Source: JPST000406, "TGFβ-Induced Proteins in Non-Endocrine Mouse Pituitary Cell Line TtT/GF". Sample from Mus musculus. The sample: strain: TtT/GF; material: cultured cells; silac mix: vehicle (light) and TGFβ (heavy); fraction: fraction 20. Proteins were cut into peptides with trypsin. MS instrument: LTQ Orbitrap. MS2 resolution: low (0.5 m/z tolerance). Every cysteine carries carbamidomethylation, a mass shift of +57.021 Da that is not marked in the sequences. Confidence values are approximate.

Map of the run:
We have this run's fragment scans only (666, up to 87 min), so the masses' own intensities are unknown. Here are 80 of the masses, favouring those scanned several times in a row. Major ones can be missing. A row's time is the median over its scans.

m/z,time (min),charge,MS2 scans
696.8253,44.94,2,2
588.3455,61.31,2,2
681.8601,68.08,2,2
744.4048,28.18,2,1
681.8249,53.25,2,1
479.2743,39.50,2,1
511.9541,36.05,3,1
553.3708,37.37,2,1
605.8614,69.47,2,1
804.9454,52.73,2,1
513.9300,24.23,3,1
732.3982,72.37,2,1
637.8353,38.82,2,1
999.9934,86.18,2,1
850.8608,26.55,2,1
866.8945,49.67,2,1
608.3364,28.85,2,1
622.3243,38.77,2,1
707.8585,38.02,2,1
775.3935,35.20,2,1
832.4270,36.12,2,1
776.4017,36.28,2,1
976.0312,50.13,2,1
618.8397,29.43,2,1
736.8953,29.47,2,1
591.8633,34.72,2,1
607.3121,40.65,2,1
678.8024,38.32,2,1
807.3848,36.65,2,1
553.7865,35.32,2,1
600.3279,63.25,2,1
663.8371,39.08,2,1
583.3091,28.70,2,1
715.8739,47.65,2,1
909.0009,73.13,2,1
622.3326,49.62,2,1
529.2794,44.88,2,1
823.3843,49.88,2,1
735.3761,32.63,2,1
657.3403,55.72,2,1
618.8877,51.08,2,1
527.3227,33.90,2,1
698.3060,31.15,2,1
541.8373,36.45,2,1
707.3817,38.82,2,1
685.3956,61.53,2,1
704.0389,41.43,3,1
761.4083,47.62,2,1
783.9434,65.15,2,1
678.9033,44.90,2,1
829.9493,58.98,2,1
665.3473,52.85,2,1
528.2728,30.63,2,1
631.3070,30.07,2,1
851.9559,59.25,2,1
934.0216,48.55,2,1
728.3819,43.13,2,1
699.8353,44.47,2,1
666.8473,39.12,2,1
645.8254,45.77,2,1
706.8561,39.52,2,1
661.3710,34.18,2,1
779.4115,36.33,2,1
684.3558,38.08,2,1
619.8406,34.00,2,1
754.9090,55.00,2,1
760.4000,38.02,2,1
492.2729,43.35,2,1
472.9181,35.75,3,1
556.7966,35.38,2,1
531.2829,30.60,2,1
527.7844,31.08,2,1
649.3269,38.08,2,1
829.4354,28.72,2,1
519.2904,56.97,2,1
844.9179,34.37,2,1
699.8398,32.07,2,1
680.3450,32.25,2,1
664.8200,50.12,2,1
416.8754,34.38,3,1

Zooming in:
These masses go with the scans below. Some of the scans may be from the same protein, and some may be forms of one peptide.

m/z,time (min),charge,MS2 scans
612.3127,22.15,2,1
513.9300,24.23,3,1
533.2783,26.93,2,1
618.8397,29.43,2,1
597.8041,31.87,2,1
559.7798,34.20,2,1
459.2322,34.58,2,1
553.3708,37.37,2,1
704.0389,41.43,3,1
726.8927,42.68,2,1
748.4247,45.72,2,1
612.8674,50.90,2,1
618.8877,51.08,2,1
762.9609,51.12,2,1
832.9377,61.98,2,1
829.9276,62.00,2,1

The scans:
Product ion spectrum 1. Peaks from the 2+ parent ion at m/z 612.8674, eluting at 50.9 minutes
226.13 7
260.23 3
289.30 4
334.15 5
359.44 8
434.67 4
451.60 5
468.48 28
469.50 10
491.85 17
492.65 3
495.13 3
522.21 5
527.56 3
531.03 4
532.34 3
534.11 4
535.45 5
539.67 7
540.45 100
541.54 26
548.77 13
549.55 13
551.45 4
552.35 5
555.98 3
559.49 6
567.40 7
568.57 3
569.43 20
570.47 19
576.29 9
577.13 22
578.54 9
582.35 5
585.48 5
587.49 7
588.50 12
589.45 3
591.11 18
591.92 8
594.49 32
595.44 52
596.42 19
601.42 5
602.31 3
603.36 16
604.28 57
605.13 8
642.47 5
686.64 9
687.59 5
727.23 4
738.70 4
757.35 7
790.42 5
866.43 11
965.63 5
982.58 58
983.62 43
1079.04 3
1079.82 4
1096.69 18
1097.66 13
Sequences that fit:
1. KNPQAVLDVLK (confidence 99%)
Peak identities: {"b2-17": 226.13, "y2": 260.23, "y3": 359.44, "b4": 468.48, "b4 isotope": 469.50, "y9^2+": 491.85, "b5-17": 522.21, "y10^2+": 548.77, "y5-18": 569.43, "y5": 587.49, "prec-18^2+": 604.28, "y6": 686.64, "b8": 866.43, "y9": 982.58, "y9 isotope": 983.62, "y10": 1096.69, "y10 isotope": 1097.66}

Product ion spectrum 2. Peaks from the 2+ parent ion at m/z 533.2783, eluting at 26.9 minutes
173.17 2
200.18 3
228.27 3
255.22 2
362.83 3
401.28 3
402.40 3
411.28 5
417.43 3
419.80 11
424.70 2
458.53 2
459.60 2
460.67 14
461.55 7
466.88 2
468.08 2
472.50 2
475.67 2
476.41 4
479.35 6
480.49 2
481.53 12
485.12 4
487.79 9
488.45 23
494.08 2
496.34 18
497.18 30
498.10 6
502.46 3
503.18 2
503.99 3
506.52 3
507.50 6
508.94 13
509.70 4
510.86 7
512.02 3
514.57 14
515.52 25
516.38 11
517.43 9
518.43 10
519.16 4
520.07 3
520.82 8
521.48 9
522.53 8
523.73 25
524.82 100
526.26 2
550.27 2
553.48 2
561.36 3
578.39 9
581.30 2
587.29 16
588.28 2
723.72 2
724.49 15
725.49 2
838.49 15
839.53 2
Sequences that fit:
1. NLNHVSYGR[Label:13C(6)] (confidence 99%)
Peak identities: {"a2": 200.18, "b2": 228.27, "y3": 401.28, "y7^2+": 419.80, "b4": 479.35, "b4 isotope": 480.49, "y4": 488.45, "b5-17": 561.36, "b5": 578.39, "y5": 587.29, "y5 isotope": 588.28, "y6": 724.49, "y6 isotope": 725.49, "y7": 838.49, "y7 isotope": 839.53}

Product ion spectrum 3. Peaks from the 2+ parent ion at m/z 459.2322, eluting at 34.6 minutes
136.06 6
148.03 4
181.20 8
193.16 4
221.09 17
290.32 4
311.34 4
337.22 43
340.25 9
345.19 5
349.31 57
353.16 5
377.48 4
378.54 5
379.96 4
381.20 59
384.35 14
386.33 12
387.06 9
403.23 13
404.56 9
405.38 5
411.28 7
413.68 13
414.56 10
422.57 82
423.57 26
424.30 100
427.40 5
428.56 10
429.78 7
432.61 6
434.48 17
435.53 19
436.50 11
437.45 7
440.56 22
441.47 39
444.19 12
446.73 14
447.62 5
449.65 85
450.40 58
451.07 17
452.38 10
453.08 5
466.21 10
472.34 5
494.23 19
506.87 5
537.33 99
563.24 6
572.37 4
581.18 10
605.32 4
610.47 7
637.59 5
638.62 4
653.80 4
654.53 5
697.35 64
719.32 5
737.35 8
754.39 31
Sequences that fit:
1. YGCLSGVR[Label:13C(6)] (confidence 99%)
Peak identities: {"y1": 181.20, "a2": 193.16, "b2": 221.09, "y3": 337.22, "y6^2+": 349.31, "a3": 353.16, "b3": 381.20, "y4": 424.30, "prec-18^2+": 450.40, "a4": 466.21, "b4": 494.23, "y5": 537.33, "b5-18": 563.24, "b5": 581.18, "y6": 697.35, "b7-18": 719.32, "b7": 737.35, "y7": 754.39}

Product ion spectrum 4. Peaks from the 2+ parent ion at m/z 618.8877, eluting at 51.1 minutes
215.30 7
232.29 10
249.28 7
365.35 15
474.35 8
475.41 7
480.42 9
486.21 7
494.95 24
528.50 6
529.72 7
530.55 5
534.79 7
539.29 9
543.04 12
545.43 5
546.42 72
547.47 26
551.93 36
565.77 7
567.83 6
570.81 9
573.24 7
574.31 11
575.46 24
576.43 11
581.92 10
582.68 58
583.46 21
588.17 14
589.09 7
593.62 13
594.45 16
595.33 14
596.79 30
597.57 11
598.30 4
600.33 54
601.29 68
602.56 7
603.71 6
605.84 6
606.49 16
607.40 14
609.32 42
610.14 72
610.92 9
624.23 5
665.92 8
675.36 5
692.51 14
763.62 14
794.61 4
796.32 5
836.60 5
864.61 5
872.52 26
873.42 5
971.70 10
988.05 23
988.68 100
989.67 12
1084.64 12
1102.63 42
Sequences that fit:
1. K[Label:13C(6)]NPQAVLDVLK[Label:13C(6)] (confidence 99%)
Peak identities: {"b2-17": 232.29, "y3": 365.35, "b4": 474.35, "y4": 480.42, "y9^2+": 494.95, "b10^2+ or y10-18^2+": 543.04, "b5": 545.43, "y10^2+": 551.93, "y5-18": 575.46, "prec-18^2+": 610.14, "y6": 692.51, "y7": 763.62, "b8": 872.52, "b8 isotope": 873.42, "b9": 971.70, "y9": 988.68, "y9 isotope": 989.67, "b10": 1084.64, "y10": 1102.63}

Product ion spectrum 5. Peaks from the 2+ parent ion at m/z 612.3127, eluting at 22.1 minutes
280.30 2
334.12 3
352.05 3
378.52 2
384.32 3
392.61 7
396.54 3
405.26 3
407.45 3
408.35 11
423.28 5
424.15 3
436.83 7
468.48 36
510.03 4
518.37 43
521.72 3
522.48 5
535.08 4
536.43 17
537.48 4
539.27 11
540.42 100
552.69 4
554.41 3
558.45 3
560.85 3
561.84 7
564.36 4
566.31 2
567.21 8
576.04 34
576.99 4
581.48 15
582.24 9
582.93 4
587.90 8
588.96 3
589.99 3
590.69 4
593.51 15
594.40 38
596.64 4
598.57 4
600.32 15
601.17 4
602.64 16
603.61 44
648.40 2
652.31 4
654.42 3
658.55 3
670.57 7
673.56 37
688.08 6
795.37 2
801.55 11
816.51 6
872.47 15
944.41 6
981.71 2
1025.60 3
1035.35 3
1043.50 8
Sequences that fit:
1. TSYAQHQQVR[Label:13C(6)] (confidence 99%)
Peak identities: {"y2": 280.30, "b3-18": 334.12, "b4-18": 405.26, "y3": 408.35, "b4": 423.28, "y8^2+ or y4-18": 518.37, "y4": 536.43, "y4 isotope": 537.48, "prec-18^2+": 603.61, "y5": 673.56, "y6": 801.55, "b7": 816.51, "y7": 872.47, "b8": 944.41, "b9-18": 1025.60, "b9": 1043.50}

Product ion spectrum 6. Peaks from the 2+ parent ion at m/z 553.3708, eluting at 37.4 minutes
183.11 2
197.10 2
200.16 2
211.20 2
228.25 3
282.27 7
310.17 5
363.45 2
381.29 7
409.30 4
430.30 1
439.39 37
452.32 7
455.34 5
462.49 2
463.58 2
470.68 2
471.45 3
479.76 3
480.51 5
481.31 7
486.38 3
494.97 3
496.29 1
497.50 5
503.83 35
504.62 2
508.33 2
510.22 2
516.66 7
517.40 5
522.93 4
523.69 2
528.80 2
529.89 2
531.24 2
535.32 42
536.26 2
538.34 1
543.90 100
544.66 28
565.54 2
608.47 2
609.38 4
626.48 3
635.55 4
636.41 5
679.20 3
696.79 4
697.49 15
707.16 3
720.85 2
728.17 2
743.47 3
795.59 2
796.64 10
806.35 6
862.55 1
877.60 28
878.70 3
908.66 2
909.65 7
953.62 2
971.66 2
Sequences that fit:
1. VPLVAEK[Label:13C(6)]PLK[Label:13C(6)] (confidence 99%)
Peak identities: {"a3": 282.27, "b3": 310.17, "a4": 381.29, "b4": 409.30, "a5": 452.32, "y8^2+": 455.34, "y4": 497.50, "y9^2+": 503.83, "prec-18^2+": 543.90, "y5": 626.48, "y6": 697.49, "b7": 743.47, "y7": 796.64, "y8": 909.65, "b9": 953.62}

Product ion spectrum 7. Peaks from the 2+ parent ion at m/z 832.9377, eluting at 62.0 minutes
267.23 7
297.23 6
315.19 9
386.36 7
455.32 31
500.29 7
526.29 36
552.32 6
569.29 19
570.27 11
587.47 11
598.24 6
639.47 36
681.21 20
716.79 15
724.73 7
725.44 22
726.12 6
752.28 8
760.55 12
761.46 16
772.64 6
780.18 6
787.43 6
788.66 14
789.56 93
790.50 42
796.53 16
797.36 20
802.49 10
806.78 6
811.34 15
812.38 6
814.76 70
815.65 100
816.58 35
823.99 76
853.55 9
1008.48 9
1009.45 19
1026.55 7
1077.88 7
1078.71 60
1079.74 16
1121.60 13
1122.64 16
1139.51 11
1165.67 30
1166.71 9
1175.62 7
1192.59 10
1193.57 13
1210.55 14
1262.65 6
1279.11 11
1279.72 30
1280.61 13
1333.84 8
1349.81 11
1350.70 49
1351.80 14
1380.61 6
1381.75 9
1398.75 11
Sequences that fit:
1. NTVANSPQTLLAGMNK[Label:13C(6)] (confidence 99%)
Peak identities: {"y2": 267.23, "b3-18": 297.23, "b3": 315.19, "b4": 386.36, "y4": 455.32, "b5": 500.29, "y5": 526.29, "b6-18": 569.29, "b6": 587.47, "y6": 639.47, "y14^2+": 725.44, "b8": 812.38, "prec-18^2+": 823.99, "y8": 853.55, "b10-18": 1008.48, "b10-17": 1009.45, "b10": 1026.55, "y10": 1078.71, "y10 isotope": 1079.74, "b11-18": 1121.60, "b11-17": 1122.64, "b11": 1139.51, "y11": 1165.67, "y11 isotope": 1166.71, "b12-18": 1192.59, "b12-17": 1193.57, "b12": 1210.55, "y12-17": 1262.65, "y12": 1279.72, "y12 isotope": 1280.61, "y13": 1350.70, "y13 isotope": 1351.80, "b14-18": 1380.61, "b14-17": 1381.75, "b14": 1398.75}

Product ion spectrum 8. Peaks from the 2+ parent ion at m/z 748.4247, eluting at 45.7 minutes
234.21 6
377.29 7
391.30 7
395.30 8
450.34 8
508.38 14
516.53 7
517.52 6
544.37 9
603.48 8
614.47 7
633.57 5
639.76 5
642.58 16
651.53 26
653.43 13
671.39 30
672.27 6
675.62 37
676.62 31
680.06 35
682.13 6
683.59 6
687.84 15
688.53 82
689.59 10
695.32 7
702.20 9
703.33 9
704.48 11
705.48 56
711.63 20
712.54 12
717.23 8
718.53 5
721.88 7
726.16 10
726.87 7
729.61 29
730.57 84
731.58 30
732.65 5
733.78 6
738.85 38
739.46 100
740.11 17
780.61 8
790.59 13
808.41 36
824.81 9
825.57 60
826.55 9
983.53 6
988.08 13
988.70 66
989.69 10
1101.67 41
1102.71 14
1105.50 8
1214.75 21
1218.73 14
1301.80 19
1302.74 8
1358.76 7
Sequences that fit:
1. HGSIIYHPSLLPR[Label:13C(6)] (confidence 99%)
Peak identities: {"b4-18": 377.29, "y3": 391.30, "b4": 395.30, "b5": 508.38, "y11-18^2+": 642.58, "y11^2+": 651.53, "b6-18": 653.43, "b6": 671.39, "b6 isotope": 672.27, "y12^2+": 680.06, "y6": 688.53, "y6 isotope": 689.59, "prec-18^2+": 739.46, "b7": 808.41, "y7": 825.57, "y7 isotope": 826.55, "y8": 988.70, "y8 isotope": 989.69, "y9": 1101.67, "y9 isotope": 1102.71, "b10": 1105.50, "y10": 1214.75, "b11": 1218.73, "y11": 1301.80, "y11 isotope": 1302.74, "y12": 1358.76}

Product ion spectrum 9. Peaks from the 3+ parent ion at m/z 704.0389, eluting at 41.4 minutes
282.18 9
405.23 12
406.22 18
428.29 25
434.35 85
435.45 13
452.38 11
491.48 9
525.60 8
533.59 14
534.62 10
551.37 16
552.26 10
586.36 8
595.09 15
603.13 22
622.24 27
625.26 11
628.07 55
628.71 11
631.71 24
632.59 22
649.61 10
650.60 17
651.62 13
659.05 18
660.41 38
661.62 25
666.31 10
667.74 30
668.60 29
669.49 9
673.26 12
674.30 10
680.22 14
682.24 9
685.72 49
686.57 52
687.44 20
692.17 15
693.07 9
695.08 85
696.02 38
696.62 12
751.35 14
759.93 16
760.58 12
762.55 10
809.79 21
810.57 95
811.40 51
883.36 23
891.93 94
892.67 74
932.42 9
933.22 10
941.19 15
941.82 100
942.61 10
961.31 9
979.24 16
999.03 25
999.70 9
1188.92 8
Sequences that fit:
1. LDVYTQWHQQPQTTK[Label:13C(6)]PK[Label:13C(6)] (confidence 99%)
Peak identities: {"y7^2+": 406.22, "y9-18^2+": 525.60, "y10^2+": 603.13, "y15^3+": 628.07, "b10^2+": 650.60, "y12^2+": 759.93, "y13^2+": 810.57, "y14^2+": 891.93, "y15^2+": 941.82, "y16^2+": 999.03}

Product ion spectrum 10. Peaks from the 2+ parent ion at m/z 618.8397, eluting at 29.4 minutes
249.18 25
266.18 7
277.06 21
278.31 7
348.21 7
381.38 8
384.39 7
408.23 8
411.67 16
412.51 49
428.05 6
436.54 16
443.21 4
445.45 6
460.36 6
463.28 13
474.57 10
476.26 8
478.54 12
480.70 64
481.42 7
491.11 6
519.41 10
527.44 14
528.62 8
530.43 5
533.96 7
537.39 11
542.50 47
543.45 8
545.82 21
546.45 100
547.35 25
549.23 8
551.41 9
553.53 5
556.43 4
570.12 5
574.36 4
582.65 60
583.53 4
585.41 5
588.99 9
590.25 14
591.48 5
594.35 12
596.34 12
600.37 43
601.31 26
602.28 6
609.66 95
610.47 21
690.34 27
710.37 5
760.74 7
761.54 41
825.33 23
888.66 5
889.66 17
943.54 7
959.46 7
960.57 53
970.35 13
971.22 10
Sequences that fit:
1. YIAQAYDK[Label:13C(6)]PR[Label:13C(6)] (confidence 99%)
Peak identities: {"a2": 249.18, "b2": 277.06, "y2": 278.31, "b3": 348.21, "y6^2+": 381.38, "y3": 412.51, "y7^2+": 445.45, "b4": 476.26, "y8^2+ or b8^2+": 480.70, "y4": 527.44, "b5-17": 530.43, "y9^2+": 537.39, "prec-18^2+": 609.66, "y5": 690.34, "b6": 710.37, "y6": 761.54, "b7": 825.33, "y7": 889.66, "y8-17": 943.54, "b8": 959.46, "y8": 960.57}

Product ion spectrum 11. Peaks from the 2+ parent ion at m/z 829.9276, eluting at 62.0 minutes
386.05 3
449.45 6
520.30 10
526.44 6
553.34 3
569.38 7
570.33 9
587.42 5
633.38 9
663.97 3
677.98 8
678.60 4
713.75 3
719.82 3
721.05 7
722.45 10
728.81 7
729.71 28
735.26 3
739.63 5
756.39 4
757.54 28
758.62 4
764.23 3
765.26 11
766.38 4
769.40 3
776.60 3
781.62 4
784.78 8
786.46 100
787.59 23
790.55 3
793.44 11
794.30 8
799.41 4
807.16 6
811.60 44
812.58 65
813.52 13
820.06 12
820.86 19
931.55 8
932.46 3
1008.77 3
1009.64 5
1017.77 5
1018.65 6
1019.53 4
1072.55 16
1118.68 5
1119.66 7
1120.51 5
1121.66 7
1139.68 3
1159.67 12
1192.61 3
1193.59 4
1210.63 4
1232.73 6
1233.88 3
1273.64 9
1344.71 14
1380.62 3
Against scan 7, the neutral mass is about 6.02 Da lighter. Recurring here: scan 7's b6, b8, b11 and b12. Moved by the same mass: that scan's y5 to 520.30, y6 to 633.38, y10 to 1072.55, y11 to 1159.67, y12 to 1273.64.
Sequences that fit:
1. NTVANSPQTLLAGMNK (confidence 99%)
Peak identities: {"y5": 520.30, "b6-18": 569.38, "b6-17": 570.33, "b6": 587.42, "y6": 633.38, "y14^2+": 722.45, "b8": 812.58, "b8 isotope": 813.52, "prec-18^2+": 820.86, "y10": 1072.55, "b11-18": 1121.66, "b11": 1139.68, "y11": 1159.67, "b12-18": 1192.61, "b12-17": 1193.59, "b12": 1210.63, "y12": 1273.64, "y13": 1344.71}

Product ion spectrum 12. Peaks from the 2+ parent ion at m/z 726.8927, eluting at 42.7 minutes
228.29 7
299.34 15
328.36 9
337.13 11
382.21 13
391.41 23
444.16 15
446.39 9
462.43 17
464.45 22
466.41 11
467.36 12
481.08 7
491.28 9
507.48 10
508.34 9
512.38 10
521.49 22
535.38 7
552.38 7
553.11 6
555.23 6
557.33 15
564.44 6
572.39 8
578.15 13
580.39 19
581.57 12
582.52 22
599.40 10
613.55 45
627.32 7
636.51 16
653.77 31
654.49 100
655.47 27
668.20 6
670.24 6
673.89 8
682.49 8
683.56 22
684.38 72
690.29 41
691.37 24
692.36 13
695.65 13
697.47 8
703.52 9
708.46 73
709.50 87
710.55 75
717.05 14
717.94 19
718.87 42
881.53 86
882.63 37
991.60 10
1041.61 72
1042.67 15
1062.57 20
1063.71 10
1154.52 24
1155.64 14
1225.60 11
Sequences that fit:
1. NLALCPANHAPLR[Label:13C(6)] (confidence 99%)
Peak identities: {"b2": 228.29, "b3": 299.34, "y3": 391.41, "y4": 462.43, "y9^2+": 521.49, "b5-17": 555.23, "b5": 572.39, "y10^2+": 578.15, "b11^2+": 580.39, "y5": 599.40, "y11^2+": 613.55, "y12^2+": 670.24, "prec-18^2+": 717.94, "prec-17^2+": 718.87, "y8": 881.53, "y8 isotope": 882.63, "b9": 991.60, "y9": 1041.61, "y9 isotope": 1042.67, "b10": 1062.57, "b10 isotope": 1063.71, "y11": 1225.60}

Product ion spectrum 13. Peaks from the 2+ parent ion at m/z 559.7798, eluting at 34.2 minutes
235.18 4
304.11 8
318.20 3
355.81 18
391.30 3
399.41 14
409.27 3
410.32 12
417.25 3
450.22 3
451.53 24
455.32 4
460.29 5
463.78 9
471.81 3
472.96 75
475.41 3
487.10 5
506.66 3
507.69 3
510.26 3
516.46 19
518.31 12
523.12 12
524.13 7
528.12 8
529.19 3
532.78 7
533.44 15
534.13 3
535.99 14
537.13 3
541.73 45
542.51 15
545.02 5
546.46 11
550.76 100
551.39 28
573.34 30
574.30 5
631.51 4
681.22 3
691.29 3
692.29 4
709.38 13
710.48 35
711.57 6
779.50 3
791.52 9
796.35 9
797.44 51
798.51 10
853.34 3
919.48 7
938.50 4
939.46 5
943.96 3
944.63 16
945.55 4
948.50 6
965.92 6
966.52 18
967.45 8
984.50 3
Sequences that fit:
1. SSFSHYSGLK[Label:13C(6)] (confidence 99%)
Peak identities: {"b3-18": 304.11, "y6^2+": 355.81, "b4-18": 391.30, "y7^2+": 399.41, "b4": 409.27, "y4": 410.32, "y8-18^2+": 463.78, "y8^2+": 472.96, "y9^2+": 516.46, "a5": 518.31, "b5": 546.46, "prec-18^2+": 550.76, "y5": 573.34, "y5 isotope": 574.30, "b6-18": 691.29, "b6": 709.38, "y6": 710.48, "y6 isotope": 711.57, "y7-18": 779.50, "b7": 796.35, "y7": 797.44, "y7 isotope": 798.51, "b8": 853.34, "a9": 938.50, "y8": 944.63, "y8 isotope": 945.55, "b9-18": 948.50, "b9": 966.52, "b9 isotope": 967.45}

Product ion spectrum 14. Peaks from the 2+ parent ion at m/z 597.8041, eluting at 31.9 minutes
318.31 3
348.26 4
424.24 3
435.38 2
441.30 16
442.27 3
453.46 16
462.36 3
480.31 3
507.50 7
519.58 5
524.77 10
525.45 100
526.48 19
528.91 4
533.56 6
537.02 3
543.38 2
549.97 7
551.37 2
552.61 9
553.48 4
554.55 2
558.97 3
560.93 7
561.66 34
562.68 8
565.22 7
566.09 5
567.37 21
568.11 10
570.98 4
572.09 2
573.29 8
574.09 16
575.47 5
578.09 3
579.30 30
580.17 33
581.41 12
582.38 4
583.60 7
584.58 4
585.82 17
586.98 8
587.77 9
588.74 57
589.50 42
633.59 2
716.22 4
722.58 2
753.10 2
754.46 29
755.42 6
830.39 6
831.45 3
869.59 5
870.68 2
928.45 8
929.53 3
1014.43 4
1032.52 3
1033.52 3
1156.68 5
Sequences that fit:
1. R[Label:13C(6)]YDFQNPSR[Label:13C(6)] (confidence 99%)
Peak identities: {"y3-17": 348.26, "b3-17": 424.24, "b3": 441.30, "b3 isotope": 442.27, "y4-17": 462.36, "prec-18^2+": 588.74, "y6": 754.46, "y6 isotope": 755.42, "b6": 830.39, "b6 isotope": 831.45, "y7": 869.59, "y7 isotope": 870.68, "y8": 1032.52, "y8 isotope": 1033.52}

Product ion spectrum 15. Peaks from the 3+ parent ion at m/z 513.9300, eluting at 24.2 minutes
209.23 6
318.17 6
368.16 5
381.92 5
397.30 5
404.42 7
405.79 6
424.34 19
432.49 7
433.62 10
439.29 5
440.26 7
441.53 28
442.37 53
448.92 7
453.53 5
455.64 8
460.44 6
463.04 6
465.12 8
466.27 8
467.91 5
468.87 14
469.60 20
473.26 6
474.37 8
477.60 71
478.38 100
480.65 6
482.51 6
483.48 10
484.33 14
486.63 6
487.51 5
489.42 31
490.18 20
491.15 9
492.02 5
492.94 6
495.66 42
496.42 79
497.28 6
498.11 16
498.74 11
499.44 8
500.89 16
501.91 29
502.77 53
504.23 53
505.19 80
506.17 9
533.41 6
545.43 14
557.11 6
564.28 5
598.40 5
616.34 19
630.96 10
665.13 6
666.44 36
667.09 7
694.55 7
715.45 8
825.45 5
Sequences that fit:
1. AHAGQVTCVAASPHK[Label:13C(6)] (confidence 85%)
Peak identities: {"b2": 209.23, "b5": 465.12, "y4": 474.37, "b10^2+": 498.11, "y5": 545.43, "b6": 564.28, "y6": 616.34, "y12^2+": 630.96, "y13^2+": 666.44, "y7": 715.45, "b8": 825.45}

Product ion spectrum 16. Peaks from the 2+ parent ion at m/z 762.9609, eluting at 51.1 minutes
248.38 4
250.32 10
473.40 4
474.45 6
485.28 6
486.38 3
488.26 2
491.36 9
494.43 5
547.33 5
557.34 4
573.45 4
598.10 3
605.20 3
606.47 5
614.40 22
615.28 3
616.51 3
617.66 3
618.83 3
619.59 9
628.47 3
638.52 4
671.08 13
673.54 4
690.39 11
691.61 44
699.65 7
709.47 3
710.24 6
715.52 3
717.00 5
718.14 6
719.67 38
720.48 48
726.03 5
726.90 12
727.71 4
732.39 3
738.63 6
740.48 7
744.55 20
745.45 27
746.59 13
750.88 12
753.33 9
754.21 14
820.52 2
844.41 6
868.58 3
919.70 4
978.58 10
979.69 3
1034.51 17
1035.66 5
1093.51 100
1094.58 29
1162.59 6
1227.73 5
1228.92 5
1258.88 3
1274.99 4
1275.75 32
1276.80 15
Sequences that fit:
1. AIIK[Label:13C(6)]PQYVDQIPK[Label:13C(6)] (confidence 99%)
Peak identities: {"y2": 250.32, "y4-18": 473.40, "y4-17": 474.45, "y4": 491.36, "y9^2+": 547.33, "y5": 606.47, "y10^2+": 614.40, "y11^2+": 671.08, "prec-18^2+": 754.21, "b7": 820.52, "y7": 868.58, "b8": 919.70, "y8-18": 978.58, "y8-18 isotope": 979.69, "b9": 1034.51, "b9 isotope": 1035.66, "y9": 1093.51, "y9 isotope": 1094.58, "b10": 1162.59, "y10": 1227.73, "b11": 1275.75, "b11 isotope": 1276.80}

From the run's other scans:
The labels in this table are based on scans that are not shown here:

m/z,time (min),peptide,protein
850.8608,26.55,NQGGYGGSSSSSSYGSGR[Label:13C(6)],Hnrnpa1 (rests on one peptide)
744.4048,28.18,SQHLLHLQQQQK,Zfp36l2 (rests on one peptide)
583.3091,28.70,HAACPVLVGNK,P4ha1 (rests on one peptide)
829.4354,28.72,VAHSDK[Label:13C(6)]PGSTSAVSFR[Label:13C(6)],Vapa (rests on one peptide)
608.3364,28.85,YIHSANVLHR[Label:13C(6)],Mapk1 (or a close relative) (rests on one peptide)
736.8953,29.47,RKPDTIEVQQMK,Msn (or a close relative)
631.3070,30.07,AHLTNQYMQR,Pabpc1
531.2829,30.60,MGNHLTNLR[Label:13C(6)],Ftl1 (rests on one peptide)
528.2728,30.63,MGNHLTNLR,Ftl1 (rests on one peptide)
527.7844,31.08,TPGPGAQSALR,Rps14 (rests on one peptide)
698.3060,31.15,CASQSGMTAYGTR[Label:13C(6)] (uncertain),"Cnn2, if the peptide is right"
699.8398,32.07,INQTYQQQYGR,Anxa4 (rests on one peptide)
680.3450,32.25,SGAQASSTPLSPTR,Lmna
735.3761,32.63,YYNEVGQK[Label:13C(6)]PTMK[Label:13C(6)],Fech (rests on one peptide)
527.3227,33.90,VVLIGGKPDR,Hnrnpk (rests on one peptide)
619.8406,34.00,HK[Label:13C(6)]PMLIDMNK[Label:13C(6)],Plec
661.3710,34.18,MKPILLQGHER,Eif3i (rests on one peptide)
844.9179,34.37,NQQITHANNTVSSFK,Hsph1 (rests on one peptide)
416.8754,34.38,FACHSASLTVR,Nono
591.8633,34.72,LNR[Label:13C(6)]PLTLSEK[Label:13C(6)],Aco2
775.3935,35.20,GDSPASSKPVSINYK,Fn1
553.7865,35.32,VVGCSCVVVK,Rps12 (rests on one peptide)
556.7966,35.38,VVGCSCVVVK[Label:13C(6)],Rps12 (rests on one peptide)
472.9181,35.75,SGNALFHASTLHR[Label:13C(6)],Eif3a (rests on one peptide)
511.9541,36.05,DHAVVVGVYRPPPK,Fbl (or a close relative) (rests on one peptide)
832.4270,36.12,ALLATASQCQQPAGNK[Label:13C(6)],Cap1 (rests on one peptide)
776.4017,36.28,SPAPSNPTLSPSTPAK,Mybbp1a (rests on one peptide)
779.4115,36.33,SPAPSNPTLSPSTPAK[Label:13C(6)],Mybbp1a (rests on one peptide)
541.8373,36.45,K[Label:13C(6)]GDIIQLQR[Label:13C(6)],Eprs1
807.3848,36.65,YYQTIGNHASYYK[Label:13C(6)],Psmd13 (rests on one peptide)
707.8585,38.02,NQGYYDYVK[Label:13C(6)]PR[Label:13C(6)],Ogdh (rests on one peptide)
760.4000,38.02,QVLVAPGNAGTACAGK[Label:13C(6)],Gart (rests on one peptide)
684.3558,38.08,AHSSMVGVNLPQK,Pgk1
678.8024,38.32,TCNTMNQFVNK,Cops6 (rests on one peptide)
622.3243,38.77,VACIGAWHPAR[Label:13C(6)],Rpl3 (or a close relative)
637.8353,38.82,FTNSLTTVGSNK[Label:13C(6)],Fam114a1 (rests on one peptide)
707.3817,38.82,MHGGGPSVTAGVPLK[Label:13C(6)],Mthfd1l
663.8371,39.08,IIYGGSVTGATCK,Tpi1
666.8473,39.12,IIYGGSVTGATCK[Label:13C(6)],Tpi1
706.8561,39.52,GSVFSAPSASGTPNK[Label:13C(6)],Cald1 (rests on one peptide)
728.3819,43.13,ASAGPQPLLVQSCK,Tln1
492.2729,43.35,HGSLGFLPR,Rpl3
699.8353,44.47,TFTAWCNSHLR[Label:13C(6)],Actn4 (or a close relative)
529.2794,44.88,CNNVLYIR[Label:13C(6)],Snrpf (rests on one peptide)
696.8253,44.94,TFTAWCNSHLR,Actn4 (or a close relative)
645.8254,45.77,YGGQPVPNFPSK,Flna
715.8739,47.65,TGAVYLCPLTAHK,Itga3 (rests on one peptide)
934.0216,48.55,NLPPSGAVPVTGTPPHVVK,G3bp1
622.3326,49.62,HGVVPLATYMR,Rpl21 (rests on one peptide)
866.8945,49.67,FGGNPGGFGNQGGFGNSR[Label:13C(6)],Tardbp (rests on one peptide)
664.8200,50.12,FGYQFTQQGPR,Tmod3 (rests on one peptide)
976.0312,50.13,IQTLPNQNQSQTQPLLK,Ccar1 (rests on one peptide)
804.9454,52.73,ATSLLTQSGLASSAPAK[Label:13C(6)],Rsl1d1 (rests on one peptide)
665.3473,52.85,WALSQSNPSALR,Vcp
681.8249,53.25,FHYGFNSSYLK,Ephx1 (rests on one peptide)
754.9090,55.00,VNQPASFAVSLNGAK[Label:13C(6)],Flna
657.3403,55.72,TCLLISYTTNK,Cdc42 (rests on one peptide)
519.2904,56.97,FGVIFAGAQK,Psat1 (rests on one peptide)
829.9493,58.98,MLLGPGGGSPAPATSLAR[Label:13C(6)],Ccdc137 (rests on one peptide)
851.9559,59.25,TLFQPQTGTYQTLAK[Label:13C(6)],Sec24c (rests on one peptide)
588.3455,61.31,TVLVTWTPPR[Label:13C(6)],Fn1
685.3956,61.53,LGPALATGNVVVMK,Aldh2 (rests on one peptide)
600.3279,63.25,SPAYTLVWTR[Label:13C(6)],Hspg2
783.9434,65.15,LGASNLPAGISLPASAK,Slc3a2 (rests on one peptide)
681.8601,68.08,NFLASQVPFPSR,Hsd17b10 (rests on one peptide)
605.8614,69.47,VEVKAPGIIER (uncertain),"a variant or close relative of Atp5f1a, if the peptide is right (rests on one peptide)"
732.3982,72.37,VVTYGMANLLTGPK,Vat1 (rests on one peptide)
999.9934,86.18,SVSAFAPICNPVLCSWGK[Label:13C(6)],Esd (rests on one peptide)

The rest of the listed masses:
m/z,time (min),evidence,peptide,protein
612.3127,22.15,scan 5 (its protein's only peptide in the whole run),TSYAQHQQVR[Label:13C(6)],Rps3a (rests on one peptide)
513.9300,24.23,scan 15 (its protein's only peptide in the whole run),AHAGQVTCVAASPHK[Label:13C(6)],Wdr77 (rests on one peptide)
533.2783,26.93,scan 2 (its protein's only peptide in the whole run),NLNHVSYGR[Label:13C(6)],Glud1 (rests on one peptide)
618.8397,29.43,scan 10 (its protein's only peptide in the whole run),YIAQAYDK[Label:13C(6)]PR[Label:13C(6)],Trap1 (rests on one peptide)
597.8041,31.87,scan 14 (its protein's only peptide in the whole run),R[Label:13C(6)]YDFQNPSR[Label:13C(6)],Smarcc2 (rests on one peptide)
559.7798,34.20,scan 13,SSFSHYSGLK[Label:13C(6)],Serbp1
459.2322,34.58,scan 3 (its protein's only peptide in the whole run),YGCLSGVR[Label:13C(6)],Rcc2 (rests on one peptide)
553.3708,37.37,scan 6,VPLVAEK[Label:13C(6)]PLK[Label:13C(6)],Gars1
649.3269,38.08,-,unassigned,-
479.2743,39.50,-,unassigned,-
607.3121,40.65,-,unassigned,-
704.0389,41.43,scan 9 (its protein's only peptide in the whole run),LDVYTQWHQQPQTTK[Label:13C(6)]PK[Label:13C(6)],Palld (rests on one peptide)
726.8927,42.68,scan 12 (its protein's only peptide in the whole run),NLALCPANHAPLR[Label:13C(6)],Ctnnb1 (rests on one peptide)
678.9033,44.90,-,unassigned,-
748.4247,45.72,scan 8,HGSIIYHPSLLPR[Label:13C(6)],Aldh1l2 (or a close relative)
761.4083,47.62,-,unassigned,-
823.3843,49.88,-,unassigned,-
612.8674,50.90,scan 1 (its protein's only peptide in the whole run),KNPQAVLDVLK,Pak2 (or a close relative) (rests on one peptide)
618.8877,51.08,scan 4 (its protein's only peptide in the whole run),K[Label:13C(6)]NPQAVLDVLK[Label:13C(6)],Pak2 (or a close relative) (rests on one peptide)
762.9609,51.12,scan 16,AIIK[Label:13C(6)]PQYVDQIPK[Label:13C(6)],Abce1
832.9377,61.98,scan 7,NTVANSPQTLLAGMNK[Label:13C(6)],Abce1
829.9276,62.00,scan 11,NTVANSPQTLLAGMNK,Abce1
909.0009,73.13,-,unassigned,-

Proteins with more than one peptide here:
- Scans 7, 11 and 16: 2 peptides of ATP-binding cassette sub-family E member 1 (Abce1, P61222). These scans cover residues 166-178 and 542-557 of its 599 residues.